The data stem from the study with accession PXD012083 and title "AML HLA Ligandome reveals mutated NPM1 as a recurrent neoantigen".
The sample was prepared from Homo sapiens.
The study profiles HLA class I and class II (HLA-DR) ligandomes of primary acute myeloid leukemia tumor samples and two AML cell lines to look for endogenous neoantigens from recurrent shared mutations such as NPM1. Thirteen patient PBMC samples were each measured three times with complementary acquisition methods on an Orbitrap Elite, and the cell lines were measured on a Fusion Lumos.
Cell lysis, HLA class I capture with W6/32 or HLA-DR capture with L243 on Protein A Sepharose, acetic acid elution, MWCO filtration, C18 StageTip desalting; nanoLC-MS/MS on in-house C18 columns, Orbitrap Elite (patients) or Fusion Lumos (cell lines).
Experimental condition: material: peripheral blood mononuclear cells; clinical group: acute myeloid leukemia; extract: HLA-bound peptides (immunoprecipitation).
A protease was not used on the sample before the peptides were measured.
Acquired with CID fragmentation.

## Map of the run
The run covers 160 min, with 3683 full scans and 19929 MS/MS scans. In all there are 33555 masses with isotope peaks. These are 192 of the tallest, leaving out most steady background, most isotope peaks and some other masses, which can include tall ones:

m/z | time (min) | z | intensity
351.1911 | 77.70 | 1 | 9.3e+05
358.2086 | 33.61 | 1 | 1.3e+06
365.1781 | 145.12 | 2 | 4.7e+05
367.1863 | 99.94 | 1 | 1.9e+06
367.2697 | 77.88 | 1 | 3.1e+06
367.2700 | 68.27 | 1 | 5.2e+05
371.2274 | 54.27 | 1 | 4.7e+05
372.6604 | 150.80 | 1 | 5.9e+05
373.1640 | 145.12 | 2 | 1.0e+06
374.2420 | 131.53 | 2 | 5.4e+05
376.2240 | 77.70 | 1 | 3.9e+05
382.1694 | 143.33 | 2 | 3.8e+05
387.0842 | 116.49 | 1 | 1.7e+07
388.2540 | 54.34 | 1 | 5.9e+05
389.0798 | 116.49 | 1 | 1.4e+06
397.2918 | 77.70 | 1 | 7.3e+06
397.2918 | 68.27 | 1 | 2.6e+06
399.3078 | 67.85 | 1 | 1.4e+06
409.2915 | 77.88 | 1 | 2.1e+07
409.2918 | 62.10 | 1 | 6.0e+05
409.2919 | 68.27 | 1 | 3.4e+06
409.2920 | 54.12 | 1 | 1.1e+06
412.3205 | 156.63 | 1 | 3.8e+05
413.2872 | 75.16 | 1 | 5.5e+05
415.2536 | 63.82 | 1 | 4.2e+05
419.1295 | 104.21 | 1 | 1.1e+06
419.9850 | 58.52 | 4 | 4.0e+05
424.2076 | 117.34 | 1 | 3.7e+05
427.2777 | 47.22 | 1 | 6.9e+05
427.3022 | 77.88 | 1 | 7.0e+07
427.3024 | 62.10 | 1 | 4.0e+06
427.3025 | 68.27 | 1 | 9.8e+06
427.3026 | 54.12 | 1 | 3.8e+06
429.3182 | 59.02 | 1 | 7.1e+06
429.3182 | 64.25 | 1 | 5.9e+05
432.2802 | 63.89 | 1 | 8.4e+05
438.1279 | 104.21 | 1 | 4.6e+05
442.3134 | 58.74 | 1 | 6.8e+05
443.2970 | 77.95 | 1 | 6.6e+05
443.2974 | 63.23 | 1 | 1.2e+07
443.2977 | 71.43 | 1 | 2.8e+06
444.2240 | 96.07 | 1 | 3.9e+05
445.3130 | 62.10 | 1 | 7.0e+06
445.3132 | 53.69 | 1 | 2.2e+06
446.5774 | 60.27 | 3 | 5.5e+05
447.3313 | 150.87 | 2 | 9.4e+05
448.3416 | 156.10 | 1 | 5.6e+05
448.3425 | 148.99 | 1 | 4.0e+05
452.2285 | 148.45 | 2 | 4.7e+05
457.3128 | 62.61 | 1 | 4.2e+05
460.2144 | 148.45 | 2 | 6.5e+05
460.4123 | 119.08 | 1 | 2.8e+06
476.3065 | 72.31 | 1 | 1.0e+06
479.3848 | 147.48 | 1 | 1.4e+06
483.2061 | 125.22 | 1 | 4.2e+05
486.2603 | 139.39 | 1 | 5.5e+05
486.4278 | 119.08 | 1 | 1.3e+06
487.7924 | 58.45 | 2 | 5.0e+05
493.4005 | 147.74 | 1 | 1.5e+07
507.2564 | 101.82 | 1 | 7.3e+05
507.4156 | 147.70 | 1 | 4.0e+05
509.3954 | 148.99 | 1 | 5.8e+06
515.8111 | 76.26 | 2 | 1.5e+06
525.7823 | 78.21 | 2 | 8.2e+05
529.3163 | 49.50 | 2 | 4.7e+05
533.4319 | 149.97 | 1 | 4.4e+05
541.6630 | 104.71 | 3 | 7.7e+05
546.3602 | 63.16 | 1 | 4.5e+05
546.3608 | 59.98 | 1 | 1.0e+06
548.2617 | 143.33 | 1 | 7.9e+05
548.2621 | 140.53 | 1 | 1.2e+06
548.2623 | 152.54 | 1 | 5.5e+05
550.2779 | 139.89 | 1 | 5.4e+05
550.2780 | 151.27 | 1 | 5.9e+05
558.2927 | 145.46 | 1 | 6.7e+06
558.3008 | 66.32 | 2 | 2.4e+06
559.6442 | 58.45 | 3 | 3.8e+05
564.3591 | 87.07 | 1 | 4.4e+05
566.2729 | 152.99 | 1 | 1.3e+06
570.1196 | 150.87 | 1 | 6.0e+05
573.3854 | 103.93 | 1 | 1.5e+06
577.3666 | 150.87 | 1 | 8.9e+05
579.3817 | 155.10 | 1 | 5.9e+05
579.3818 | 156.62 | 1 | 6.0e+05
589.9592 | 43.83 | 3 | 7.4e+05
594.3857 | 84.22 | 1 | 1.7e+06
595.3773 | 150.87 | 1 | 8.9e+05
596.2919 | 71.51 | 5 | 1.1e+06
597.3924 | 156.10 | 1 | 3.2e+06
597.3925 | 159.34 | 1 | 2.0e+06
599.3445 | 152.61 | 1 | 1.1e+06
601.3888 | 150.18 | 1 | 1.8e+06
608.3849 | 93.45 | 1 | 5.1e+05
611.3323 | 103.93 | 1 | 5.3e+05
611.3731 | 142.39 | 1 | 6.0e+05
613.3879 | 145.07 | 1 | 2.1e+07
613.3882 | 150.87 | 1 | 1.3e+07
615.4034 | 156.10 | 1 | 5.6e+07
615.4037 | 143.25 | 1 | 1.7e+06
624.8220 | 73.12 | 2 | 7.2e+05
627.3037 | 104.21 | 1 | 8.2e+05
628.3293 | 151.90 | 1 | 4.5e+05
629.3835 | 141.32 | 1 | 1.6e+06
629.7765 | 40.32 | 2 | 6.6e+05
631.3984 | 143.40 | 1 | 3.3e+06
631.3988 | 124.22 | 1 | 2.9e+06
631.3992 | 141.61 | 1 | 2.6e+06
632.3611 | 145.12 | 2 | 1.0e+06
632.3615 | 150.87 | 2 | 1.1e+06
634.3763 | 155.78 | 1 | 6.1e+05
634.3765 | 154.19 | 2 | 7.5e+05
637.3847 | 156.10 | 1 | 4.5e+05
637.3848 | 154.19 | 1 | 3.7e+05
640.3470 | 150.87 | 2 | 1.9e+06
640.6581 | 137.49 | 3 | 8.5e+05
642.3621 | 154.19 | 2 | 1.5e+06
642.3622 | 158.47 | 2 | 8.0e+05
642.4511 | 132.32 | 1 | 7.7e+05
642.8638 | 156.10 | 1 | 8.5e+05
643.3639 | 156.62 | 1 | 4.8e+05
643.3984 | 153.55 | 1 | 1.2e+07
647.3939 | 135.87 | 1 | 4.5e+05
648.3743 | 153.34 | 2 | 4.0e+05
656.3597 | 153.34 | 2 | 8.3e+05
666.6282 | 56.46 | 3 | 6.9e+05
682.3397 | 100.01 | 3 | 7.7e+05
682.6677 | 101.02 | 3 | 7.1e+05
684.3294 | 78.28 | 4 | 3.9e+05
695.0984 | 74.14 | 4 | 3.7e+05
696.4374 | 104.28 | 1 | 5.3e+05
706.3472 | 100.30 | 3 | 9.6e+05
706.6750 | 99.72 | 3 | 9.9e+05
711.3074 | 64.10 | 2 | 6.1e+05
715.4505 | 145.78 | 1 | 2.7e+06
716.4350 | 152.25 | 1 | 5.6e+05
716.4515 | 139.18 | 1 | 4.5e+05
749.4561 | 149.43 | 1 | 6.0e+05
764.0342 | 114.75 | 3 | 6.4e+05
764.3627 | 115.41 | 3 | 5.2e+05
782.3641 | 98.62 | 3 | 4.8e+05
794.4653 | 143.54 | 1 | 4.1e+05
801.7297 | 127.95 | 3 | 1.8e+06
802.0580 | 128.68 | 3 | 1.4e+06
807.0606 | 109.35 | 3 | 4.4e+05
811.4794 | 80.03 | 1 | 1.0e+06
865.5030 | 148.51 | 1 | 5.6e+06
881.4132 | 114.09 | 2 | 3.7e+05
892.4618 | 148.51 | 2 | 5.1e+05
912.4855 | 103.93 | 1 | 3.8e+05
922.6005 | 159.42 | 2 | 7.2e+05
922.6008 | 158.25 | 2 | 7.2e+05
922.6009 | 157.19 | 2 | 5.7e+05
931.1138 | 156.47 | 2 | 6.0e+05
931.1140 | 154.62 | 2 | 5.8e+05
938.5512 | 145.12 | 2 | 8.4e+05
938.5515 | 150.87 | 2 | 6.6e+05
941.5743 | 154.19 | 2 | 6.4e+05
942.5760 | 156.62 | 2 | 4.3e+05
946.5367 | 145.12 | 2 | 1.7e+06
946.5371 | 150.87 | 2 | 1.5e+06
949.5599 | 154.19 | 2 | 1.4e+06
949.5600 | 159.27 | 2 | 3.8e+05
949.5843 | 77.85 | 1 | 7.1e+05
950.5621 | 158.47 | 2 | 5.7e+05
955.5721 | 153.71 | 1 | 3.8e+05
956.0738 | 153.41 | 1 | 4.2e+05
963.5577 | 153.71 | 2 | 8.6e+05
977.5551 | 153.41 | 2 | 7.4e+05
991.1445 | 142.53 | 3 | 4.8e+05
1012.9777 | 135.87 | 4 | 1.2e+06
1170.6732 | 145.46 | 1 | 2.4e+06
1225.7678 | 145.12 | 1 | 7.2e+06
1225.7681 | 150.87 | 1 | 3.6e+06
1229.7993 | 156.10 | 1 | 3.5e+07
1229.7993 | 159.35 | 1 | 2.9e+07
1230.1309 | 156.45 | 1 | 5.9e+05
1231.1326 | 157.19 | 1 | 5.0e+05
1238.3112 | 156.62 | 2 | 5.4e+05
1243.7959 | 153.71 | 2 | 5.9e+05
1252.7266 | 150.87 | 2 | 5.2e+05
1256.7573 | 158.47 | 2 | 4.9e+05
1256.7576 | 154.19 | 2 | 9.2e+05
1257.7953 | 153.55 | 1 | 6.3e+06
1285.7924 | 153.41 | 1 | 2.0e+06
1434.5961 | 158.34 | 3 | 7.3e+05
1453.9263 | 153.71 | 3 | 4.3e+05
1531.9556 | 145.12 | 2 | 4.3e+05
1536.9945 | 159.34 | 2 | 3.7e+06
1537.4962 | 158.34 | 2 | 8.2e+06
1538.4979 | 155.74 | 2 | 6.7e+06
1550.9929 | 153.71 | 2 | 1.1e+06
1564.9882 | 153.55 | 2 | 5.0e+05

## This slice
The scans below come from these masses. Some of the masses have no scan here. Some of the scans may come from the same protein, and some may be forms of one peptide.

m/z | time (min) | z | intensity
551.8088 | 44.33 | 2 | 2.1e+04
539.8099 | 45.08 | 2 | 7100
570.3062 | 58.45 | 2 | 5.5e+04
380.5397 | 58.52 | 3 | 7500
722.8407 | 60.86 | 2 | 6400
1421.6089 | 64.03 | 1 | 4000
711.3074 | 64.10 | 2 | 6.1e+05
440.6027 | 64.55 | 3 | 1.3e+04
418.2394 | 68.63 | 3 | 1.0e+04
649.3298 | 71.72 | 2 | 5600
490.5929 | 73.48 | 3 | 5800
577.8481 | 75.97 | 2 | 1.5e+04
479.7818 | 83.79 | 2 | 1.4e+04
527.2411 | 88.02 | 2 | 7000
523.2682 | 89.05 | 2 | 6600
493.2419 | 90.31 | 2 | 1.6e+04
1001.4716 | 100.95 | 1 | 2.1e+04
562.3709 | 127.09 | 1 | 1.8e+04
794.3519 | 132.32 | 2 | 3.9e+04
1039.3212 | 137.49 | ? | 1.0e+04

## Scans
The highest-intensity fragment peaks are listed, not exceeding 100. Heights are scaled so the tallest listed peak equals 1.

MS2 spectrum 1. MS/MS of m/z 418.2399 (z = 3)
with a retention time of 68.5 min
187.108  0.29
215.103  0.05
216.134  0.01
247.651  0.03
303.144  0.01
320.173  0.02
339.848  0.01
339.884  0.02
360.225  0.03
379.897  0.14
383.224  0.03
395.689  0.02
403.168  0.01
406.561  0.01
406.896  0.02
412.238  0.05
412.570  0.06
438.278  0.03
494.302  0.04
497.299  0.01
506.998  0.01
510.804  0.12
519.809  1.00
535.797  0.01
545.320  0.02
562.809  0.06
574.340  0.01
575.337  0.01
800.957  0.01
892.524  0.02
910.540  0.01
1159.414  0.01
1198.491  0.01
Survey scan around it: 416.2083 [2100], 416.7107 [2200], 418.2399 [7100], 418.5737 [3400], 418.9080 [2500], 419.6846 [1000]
Putative IDs:
1. DVYRPKFLSK [strong, 90%]
Source protein: MORC family CW-type zinc finger protein 3 (MORC3, Q14149)
Ions assigned: 494.30 y4 | 247.65 y4++ | 360.23 y6++ | 438.28 y7++ | 519.81 y8++ | 379.90 y9+++ | 215.10 b2 | 216.13 y2-H2O | 510.80 y8-H2O++ | 187.11 a2 | 412.24 p-H2O+++ | 412.57 p-NH3+++ | 320.17 internal-YR | 545.32 internal-YRPK

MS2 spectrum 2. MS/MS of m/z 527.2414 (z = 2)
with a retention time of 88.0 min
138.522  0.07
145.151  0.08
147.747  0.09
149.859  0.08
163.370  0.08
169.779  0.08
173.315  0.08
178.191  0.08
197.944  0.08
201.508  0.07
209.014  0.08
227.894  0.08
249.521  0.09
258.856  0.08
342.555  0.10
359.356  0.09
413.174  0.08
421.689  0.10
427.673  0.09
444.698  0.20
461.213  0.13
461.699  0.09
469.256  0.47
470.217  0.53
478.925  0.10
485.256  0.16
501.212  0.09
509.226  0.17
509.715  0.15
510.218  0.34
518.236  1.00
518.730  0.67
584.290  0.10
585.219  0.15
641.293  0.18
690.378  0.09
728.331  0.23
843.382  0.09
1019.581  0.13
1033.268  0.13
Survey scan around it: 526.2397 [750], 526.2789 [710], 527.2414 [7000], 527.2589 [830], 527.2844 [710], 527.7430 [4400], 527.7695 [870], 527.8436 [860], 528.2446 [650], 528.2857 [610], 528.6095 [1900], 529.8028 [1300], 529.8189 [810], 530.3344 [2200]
Putative IDs:
1. NPNSGDFRF [very strong, 99%]
Source protein: E3 ubiquitin-protein ligase RLIM (RLIM, Q9NVW2)
Ions assigned: 469.26 y3 | 641.29 y5 | 728.33 y6 | 421.69 y7++ | 470.22 y8++ | 413.17 b4 | 585.22 b6 | 444.70 b8++ | 461.21 y8-H2O++ | 461.70 y8-NH3++ | 518.24 p-H2O++ | 518.73 p-NH3++

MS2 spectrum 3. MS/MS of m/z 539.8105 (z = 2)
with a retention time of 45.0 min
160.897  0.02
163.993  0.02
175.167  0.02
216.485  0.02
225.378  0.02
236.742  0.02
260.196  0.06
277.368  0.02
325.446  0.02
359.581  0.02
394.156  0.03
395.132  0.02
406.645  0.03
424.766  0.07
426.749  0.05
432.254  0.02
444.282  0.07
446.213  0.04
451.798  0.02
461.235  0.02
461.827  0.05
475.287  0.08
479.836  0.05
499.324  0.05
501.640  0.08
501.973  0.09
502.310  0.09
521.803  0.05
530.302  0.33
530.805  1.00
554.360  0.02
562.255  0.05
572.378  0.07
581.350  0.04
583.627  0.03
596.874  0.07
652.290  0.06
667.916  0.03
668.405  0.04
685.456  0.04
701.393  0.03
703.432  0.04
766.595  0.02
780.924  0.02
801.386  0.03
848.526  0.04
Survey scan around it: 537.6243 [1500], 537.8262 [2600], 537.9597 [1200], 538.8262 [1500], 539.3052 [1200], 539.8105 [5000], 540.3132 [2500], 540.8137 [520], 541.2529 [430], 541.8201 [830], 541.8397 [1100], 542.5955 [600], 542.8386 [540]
Putative IDs:
1. ETYIKPISK [very strong, 99%]
Source protein: Unconventional myosin-Va (MYO5A, Q9Y4I1)
Ions assigned: 444.28 y4 | 572.38 y5 | 685.46 y6 | 848.53 y7 | 424.77 y7++ | 475.29 y8++ | 530.81 p-H2O++

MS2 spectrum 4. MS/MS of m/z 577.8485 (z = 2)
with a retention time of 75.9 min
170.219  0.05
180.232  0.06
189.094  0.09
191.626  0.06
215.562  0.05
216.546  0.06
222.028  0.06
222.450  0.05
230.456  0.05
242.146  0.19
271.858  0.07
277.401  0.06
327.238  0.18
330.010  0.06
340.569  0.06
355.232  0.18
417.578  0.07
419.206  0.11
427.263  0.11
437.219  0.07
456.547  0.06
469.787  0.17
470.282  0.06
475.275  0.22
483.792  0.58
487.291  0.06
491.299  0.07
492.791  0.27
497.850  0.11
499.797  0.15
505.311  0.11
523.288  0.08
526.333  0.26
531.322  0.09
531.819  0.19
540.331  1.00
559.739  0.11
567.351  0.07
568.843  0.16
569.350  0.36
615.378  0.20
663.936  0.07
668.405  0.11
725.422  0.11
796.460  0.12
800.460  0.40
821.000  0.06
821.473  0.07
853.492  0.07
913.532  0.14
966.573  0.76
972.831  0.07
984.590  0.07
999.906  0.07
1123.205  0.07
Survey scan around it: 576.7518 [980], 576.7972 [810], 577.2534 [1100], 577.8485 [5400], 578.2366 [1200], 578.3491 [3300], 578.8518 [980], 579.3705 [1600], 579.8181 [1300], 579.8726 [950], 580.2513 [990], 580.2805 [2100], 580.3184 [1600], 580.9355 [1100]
Putative IDs:
1. VAALGQKQGILG [very strong, 99%]
Source protein: Cell cycle and apoptosis regulator protein 2 (CCAR2, Q8N163)
Ions assigned: 487.29 y5 | 615.38 y6 | 800.46 y8 | 913.53 y9 | 984.59 y10 | 492.79 y10++ | 242.15 b3 | 355.23 b4 | 668.41 b7 | 796.46 b8 | 853.49 b9 | 966.57 b10 | 483.79 b10++ | 540.33 b11++ | 523.29 b6-NH3 | 475.28 b10-NH3++ | 531.32 b11-H2O++ | 531.82 b11-NH3++ | 327.24 a4 | 568.84 p-H2O++ | 427.26 internal-LGQK

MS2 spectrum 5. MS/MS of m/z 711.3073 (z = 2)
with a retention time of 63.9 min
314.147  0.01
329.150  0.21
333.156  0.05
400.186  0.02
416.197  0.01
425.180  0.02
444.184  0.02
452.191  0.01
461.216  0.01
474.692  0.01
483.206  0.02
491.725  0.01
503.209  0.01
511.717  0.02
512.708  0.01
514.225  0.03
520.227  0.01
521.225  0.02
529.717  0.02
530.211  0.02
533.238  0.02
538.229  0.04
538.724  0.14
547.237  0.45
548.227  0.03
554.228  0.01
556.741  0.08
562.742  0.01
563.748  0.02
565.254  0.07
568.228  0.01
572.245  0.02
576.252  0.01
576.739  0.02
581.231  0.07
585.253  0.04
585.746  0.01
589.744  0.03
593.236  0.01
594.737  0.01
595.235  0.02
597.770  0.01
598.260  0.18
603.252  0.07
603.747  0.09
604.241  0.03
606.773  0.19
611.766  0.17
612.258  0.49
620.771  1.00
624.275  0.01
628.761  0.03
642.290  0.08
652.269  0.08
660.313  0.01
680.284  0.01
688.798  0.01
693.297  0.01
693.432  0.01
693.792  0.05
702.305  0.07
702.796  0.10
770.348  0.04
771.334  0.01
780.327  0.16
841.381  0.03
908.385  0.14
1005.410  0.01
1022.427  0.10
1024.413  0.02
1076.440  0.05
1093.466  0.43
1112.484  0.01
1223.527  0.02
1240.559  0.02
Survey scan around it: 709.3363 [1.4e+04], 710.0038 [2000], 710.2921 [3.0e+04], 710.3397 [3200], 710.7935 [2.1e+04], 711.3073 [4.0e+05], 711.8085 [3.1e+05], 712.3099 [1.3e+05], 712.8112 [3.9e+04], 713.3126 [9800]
Putative IDs:
1. AQHDEAQQNAFY [very strong, 99%]
Source protein: Immunoglobulin G-binding protein A (spa, P38507, Staphylococcus aureus), a common contaminant
Ions assigned: 329.15 y2 | 400.19 y3 | 514.23 y4 | 642.29 y5 | 770.35 y6 | 841.38 y7 | 611.77 y10++ | 452.19 b4 | 581.23 b5 | 652.27 b6 | 780.33 b7 | 908.39 b8 | 1022.43 b9 | 511.72 b9++ | 1093.47 b10 | 547.24 b10++ | 620.77 b11++ | 603.25 y10-NH3++ | 1005.41 b9-NH3 | 503.21 b9-NH3++ | 1076.44 b10-NH3 | 538.23 b10-H2O++ | 538.72 b10-NH3++ | 612.26 b11-NH3++ | 624.28 a6 | 702.31 p-H2O++ | 702.80 p-NH3++ | 314.15 internal-QNA | 333.16 internal-NAF | 461.22 internal-QNAF

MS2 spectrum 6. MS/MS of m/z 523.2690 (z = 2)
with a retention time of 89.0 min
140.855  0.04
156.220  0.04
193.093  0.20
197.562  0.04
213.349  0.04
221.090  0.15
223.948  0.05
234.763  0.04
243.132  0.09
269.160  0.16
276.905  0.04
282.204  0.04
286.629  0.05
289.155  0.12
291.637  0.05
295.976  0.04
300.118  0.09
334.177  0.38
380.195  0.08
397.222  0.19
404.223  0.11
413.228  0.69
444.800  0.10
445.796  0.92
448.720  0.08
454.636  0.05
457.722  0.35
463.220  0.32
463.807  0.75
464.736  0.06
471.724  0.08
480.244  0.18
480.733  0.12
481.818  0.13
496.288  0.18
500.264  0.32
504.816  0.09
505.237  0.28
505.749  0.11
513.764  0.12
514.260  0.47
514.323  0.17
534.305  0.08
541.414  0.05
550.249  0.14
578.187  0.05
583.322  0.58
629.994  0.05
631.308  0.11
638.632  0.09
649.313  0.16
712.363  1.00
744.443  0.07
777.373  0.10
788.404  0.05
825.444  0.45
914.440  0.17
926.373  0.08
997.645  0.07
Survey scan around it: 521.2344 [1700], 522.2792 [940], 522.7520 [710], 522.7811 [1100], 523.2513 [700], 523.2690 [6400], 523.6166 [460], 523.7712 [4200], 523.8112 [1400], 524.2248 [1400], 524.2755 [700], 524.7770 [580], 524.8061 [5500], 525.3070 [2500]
Putative IDs:
1. GYIESVQHI [very strong, 99%]
Source protein: Mitochondrial genome maintenance exonuclease 1 (MGME1, Q9BQP7)
Ions assigned: 269.16 y2 | 397.22 y3 | 496.29 y4 | 583.32 y5 | 712.36 y6 | 825.44 y7 | 413.23 y7++ | 221.09 b2 | 334.18 b3 | 463.22 b4 | 550.25 b5 | 649.31 b6 | 777.37 b7 | 914.44 b8 | 457.72 b8++ | 380.20 y3-NH3 | 404.22 y7-H2O++ | 631.31 b6-H2O | 448.72 b8-H2O++ | 514.26 p-H2O++ | 243.13 internal-IE

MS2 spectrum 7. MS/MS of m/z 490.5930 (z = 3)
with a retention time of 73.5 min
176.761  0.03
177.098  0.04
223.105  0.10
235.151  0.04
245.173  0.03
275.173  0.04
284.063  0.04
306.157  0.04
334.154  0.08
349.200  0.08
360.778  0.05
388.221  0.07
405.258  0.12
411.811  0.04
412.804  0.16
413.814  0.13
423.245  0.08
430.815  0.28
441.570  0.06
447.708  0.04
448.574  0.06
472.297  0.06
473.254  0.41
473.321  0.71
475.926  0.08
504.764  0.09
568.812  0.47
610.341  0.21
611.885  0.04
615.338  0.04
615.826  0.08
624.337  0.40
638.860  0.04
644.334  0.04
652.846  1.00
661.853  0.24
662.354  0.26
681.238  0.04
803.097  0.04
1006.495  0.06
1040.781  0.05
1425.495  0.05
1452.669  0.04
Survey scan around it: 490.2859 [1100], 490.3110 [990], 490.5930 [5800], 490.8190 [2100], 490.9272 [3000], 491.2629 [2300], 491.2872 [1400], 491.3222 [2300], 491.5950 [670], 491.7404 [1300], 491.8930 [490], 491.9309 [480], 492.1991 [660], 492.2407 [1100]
Putative IDs:
1. FWKREGRTSVGF [strong, 90%]
Source protein: Transmembrane protein C16orf54 (C16orf54, Q6UWD8)
Ions assigned: 223.11 y2 | 504.76 y9++ | 568.81 y10++ | 661.85 y11++ | 441.57 y11+++ | 334.15 b2 | 624.34 b10++ | 652.85 b11++ | 615.83 b10-NH3++ | 644.33 b11-NH3++ | 306.16 a2 | 662.35 y11++ iso1

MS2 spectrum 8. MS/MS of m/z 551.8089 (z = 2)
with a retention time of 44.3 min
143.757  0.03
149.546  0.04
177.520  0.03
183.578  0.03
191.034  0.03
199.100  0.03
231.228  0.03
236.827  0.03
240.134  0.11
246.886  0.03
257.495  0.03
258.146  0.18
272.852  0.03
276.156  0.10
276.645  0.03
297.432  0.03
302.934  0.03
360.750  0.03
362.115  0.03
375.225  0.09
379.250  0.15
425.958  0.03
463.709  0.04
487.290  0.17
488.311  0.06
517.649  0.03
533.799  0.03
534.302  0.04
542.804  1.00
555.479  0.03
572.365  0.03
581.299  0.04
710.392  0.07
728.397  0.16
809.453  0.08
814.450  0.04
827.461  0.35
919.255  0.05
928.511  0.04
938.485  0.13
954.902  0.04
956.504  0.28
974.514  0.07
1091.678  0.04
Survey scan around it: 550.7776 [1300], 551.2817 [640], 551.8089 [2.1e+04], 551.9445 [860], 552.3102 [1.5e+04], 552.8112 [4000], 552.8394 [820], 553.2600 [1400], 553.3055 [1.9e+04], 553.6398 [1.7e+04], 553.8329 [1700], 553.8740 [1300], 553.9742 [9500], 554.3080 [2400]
Putative IDs:
1. KEVKNEVEK [strong, 90%]
2. ETDRILVEK [very weak, 5%]
The evidence is split between these peptides.
Source protein: Serine/threonine-protein kinase 10 (STK10, O94804)
Ions assigned (first sequence): 276.16 y2 | 375.23 y3 | 974.51 y8 | 258.15 b2 | 728.40 b6 | 827.46 b7 | 956.50 b8 | 240.13 b2-H2O | 710.39 b6-H2O | 809.45 b7-H2O | 938.49 b8-H2O | 928.51 a8 | 542.80 p-H2O++

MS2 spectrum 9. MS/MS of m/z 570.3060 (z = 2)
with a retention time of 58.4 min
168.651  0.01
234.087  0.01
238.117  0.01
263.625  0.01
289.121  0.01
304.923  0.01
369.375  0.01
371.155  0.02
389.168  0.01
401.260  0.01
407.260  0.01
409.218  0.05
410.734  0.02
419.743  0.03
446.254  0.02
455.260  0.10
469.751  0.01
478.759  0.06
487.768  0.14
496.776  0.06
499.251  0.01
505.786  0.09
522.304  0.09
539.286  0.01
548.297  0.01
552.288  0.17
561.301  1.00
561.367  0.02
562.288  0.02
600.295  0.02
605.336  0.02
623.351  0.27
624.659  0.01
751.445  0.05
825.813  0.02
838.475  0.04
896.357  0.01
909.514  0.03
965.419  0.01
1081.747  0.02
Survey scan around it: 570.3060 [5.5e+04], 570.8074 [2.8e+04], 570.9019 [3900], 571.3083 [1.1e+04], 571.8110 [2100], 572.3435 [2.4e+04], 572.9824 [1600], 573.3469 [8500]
Putative IDs:
1. ETASKTLSRF [very strong, 99%]
Source protein: E3 ubiquitin-protein ligase RNF213 (RNF213, Q63HN8)
Ions assigned: 409.22 y3 | 522.30 y4 | 623.35 y5 | 751.45 y6 | 838.48 y7 | 419.74 y7++ | 909.51 y8 | 455.26 y8++ | 505.79 y9++ | 389.17 b4 | 487.77 b9++ | 605.34 y5-H2O | 410.73 y7-H2O++ | 446.25 y8-H2O++ | 496.78 y9-H2O++ | 371.16 b4-H2O | 499.25 b5-H2O | 600.30 b6-H2O | 478.76 b9-H2O++ | 561.30 p-H2O++

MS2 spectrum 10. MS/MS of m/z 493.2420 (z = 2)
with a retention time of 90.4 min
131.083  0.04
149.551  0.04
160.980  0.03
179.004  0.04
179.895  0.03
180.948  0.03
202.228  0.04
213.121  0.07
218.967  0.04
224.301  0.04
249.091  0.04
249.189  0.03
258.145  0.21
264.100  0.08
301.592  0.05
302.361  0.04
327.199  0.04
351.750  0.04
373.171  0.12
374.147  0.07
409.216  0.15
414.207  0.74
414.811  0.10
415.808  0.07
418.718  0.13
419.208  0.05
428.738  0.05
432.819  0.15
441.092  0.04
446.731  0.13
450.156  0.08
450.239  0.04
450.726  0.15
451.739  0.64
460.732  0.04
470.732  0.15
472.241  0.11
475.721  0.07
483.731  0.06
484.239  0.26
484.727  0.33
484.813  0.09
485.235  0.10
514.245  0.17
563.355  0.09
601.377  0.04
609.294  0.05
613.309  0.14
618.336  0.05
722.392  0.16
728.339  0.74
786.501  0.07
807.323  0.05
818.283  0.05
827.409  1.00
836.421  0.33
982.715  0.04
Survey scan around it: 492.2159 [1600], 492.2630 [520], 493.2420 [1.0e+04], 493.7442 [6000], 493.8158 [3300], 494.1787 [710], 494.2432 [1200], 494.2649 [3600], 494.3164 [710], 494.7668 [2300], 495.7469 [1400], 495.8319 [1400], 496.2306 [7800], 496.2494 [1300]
Putative IDs:
1. SAVDVHINM [very strong, 99%]
Source protein: Large proline-rich protein BAG6 (BAG6, P46379)
Ions assigned: 264.10 y2 | 514.25 y4 | 613.31 y5 | 728.34 y6 | 827.41 y7 | 414.21 y7++ | 258.15 b3 | 373.17 b4 | 472.24 b5 | 609.29 b6 | 722.39 b7 | 836.42 b8 | 418.72 b8++ | 131.08 a2 | 484.24 p-H2O++ | 484.73 p-NH3++

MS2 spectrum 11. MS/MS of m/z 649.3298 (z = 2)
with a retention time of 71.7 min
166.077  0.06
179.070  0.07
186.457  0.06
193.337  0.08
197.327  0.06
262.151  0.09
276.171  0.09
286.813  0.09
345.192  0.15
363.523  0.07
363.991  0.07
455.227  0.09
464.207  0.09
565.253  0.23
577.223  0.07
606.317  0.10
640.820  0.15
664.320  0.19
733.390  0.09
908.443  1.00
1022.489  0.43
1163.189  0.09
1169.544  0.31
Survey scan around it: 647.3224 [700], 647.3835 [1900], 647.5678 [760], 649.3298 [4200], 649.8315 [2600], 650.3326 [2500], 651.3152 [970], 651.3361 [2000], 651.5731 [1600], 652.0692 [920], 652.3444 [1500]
Putative IDs:
1. KFNPFVTSDRS [very strong, 99%]
Source protein: Large ribosomal subunit protein uL24 (RPL26, P61254) (or a close relative)
Ions assigned: 262.15 y2 | 464.21 y4 | 565.25 y5 | 664.32 y6 | 908.44 y8 | 1022.49 y9 | 1169.54 y10 | 276.17 b2 | 733.39 b6 | 640.82 p-NH3++

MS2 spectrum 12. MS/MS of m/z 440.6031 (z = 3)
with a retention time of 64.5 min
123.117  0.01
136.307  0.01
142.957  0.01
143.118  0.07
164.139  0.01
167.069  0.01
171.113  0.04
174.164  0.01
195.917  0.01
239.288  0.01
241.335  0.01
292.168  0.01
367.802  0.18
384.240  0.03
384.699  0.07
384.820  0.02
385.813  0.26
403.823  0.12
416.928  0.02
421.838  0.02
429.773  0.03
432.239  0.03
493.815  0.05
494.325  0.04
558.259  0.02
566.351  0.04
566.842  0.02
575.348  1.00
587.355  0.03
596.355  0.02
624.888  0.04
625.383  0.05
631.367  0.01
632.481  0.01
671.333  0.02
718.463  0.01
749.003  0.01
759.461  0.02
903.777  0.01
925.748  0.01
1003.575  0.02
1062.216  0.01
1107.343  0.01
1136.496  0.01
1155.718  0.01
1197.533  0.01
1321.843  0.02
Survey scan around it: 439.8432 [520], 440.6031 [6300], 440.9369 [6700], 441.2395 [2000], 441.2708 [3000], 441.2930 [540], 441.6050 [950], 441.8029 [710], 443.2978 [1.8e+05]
Putative IDs:
1. AVYKVKEELLK [very strong, 99%]
Source protein: Activating transcription factor 7-interacting protein 1 (ATF7IP, Q6VMQ6)
Ions assigned: 631.37 y5 | 759.46 y6 | 429.77 y7++ | 493.82 y8++ | 575.35 y9++ | 624.89 y10++ | 171.11 b2 | 587.36 b10++ | 566.35 y9-H2O++ | 566.84 y9-NH3++ | 143.12 a2 | 292.17 internal-YK

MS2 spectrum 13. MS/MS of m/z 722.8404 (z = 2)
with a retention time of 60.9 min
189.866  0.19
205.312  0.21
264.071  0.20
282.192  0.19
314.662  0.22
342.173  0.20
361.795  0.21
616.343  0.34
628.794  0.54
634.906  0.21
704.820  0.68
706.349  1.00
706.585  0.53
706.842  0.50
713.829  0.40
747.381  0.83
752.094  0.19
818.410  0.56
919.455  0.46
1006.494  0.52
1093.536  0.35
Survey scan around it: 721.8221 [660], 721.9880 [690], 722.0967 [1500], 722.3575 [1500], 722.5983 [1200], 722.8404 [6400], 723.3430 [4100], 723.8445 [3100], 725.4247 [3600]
Putative IDs:
1. TSYSSTAMNGNLAK [very strong, 99%]
Source protein: APC membrane recruitment protein 1 (AMER1, Q5JTC6)
Ions assigned: 616.34 y6 | 747.38 y7 | 818.41 y8 | 919.46 y9 | 1006.49 y10 | 1093.54 y11 | 628.79 y12++ | 713.83 p-H2O++

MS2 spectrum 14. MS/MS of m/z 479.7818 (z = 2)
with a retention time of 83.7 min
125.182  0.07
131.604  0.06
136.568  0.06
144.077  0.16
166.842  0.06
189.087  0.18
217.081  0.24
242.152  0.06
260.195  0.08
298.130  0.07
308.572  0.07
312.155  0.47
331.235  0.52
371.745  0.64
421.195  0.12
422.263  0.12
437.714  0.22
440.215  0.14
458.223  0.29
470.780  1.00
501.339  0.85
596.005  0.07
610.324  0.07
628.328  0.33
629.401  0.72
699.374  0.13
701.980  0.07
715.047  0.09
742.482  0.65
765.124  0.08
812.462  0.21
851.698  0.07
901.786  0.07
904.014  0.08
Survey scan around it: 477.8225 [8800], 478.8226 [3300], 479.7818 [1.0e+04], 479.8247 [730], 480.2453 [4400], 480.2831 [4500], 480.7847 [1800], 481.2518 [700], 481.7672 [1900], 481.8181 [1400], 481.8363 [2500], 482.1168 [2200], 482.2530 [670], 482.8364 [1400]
Putative IDs:
1. DTLQGIALK [very strong, 99%]
Source protein: LysM and putative peptidoglycan-binding domain-containing protein 2 (LYSMD2, Q8IV50)
Ions assigned: 260.20 y2 | 331.24 y3 | 501.34 y5 | 629.40 y6 | 742.48 y7 | 371.75 y7++ | 422.26 y8++ | 217.08 b2 | 458.22 b4 | 628.33 b6 | 699.37 b7 | 812.46 b8 | 312.16 b3-H2O | 440.22 b4-H2O | 610.32 b6-H2O | 189.09 a2 | 470.78 p-H2O++

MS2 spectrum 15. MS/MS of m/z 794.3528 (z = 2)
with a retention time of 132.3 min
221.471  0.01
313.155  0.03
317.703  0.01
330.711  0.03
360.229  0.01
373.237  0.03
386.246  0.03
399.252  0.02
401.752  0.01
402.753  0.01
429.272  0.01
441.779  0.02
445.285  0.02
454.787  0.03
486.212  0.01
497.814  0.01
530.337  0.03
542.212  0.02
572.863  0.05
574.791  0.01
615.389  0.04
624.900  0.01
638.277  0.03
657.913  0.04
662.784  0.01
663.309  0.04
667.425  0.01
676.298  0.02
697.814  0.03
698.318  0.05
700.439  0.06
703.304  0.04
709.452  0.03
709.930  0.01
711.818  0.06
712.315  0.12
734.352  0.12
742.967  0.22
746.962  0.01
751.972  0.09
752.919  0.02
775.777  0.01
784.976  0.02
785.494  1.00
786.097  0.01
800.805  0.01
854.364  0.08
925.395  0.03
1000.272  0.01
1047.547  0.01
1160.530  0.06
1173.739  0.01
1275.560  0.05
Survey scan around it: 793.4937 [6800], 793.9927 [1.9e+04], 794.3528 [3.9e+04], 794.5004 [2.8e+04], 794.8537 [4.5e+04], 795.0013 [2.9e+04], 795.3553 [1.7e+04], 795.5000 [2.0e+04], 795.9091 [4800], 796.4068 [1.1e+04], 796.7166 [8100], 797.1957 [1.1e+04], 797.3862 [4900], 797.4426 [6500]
Putative IDs:
1. YRDLDAPDDVDFF [strong, 90%]
Source protein: Serrate RNA effector molecule homolog (SRRT, Q9BXP5)
Ions assigned: 313.16 y2 | 854.36 y7 | 925.40 y8 | 663.31 b5 | 734.35 b6 | 1160.53 b10 | 1275.56 b11 | 638.28 b11++ | 711.82 b12++ | 703.30 b12-NH3++

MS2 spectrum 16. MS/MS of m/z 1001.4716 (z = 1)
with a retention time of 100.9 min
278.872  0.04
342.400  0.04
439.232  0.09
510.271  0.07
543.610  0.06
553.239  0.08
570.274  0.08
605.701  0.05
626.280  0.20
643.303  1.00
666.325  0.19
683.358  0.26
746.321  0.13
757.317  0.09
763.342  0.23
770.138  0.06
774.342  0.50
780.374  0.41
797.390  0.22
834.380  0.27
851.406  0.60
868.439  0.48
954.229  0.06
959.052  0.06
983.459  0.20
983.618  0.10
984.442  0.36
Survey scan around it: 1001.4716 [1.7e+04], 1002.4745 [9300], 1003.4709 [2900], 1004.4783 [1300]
Putative IDs:
1. LNMPNLNAD [very strong, 99%]
Source protein: Immunoglobulin G-binding protein A (spa, P38507, Staphylococcus aureus), a common contaminant
Ions assigned: 643.30 y6 | 774.34 y7 | 570.27 b5 | 683.36 b6 | 797.39 b7 | 868.44 b8 | 626.28 y6-NH3 | 757.32 y7-NH3 | 553.24 b5-NH3 | 666.33 b6-NH3 | 780.37 b7-NH3 | 851.41 b8-NH3 | 983.46 p-H2O | 984.44 p-NH3 | 439.23 internal-PNLN | 510.27 internal-PNLNA

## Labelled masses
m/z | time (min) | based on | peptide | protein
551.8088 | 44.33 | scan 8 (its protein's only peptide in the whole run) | KEVKNEVEK | STK10 (rests on one peptide)
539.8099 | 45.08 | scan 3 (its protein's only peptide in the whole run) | ETYIKPISK | MYO5A (rests on one peptide)
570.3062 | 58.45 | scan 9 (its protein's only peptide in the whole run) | ETASKTLSRF | RNF213 (rests on one peptide)
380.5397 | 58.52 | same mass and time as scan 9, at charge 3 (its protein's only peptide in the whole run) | ETASKTLSRF | RNF213 (rests on one peptide)
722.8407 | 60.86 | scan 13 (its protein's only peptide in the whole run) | TSYSSTAMNGNLAK | AMER1 (rests on one peptide)
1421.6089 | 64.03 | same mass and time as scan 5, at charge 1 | AQHDEAQQNAFY | spa of Staphylococcus aureus, a contaminant
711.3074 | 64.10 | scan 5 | AQHDEAQQNAFY | spa of Staphylococcus aureus, a contaminant
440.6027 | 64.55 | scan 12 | AVYKVKEELLK | ATF7IP
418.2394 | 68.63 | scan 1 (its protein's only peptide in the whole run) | DVYRPKFLSK | MORC3 (rests on one peptide)
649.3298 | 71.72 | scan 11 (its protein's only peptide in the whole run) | KFNPFVTSDRS | RPL26 (or a close relative) (rests on one peptide)
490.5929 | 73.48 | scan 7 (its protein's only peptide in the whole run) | FWKREGRTSVGF | C16orf54 (rests on one peptide)
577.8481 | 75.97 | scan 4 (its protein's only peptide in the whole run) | VAALGQKQGILG | CCAR2 (rests on one peptide)
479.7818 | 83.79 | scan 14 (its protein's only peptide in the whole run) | DTLQGIALK | LYSMD2 (rests on one peptide)
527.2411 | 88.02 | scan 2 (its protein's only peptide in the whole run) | NPNSGDFRF | RLIM (rests on one peptide)
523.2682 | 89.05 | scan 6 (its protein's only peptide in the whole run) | GYIESVQHI | MGME1 (rests on one peptide)
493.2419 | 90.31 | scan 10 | SAVDVHINM | BAG6
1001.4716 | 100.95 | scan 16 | LNMPNLNAD | spa of Staphylococcus aureus, a contaminant
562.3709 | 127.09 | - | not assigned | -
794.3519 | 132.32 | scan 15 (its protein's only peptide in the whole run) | YRDLDAPDDVDFF | SRRT (rests on one peptide)
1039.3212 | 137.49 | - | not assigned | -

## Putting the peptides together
- Scans 5 and 16: 2 peptides of Immunoglobulin G-binding protein A (spa, P38507, Staphylococcus aureus), a common contaminant. These scans cover residues 37-48 and 51-59 of its 508 residues.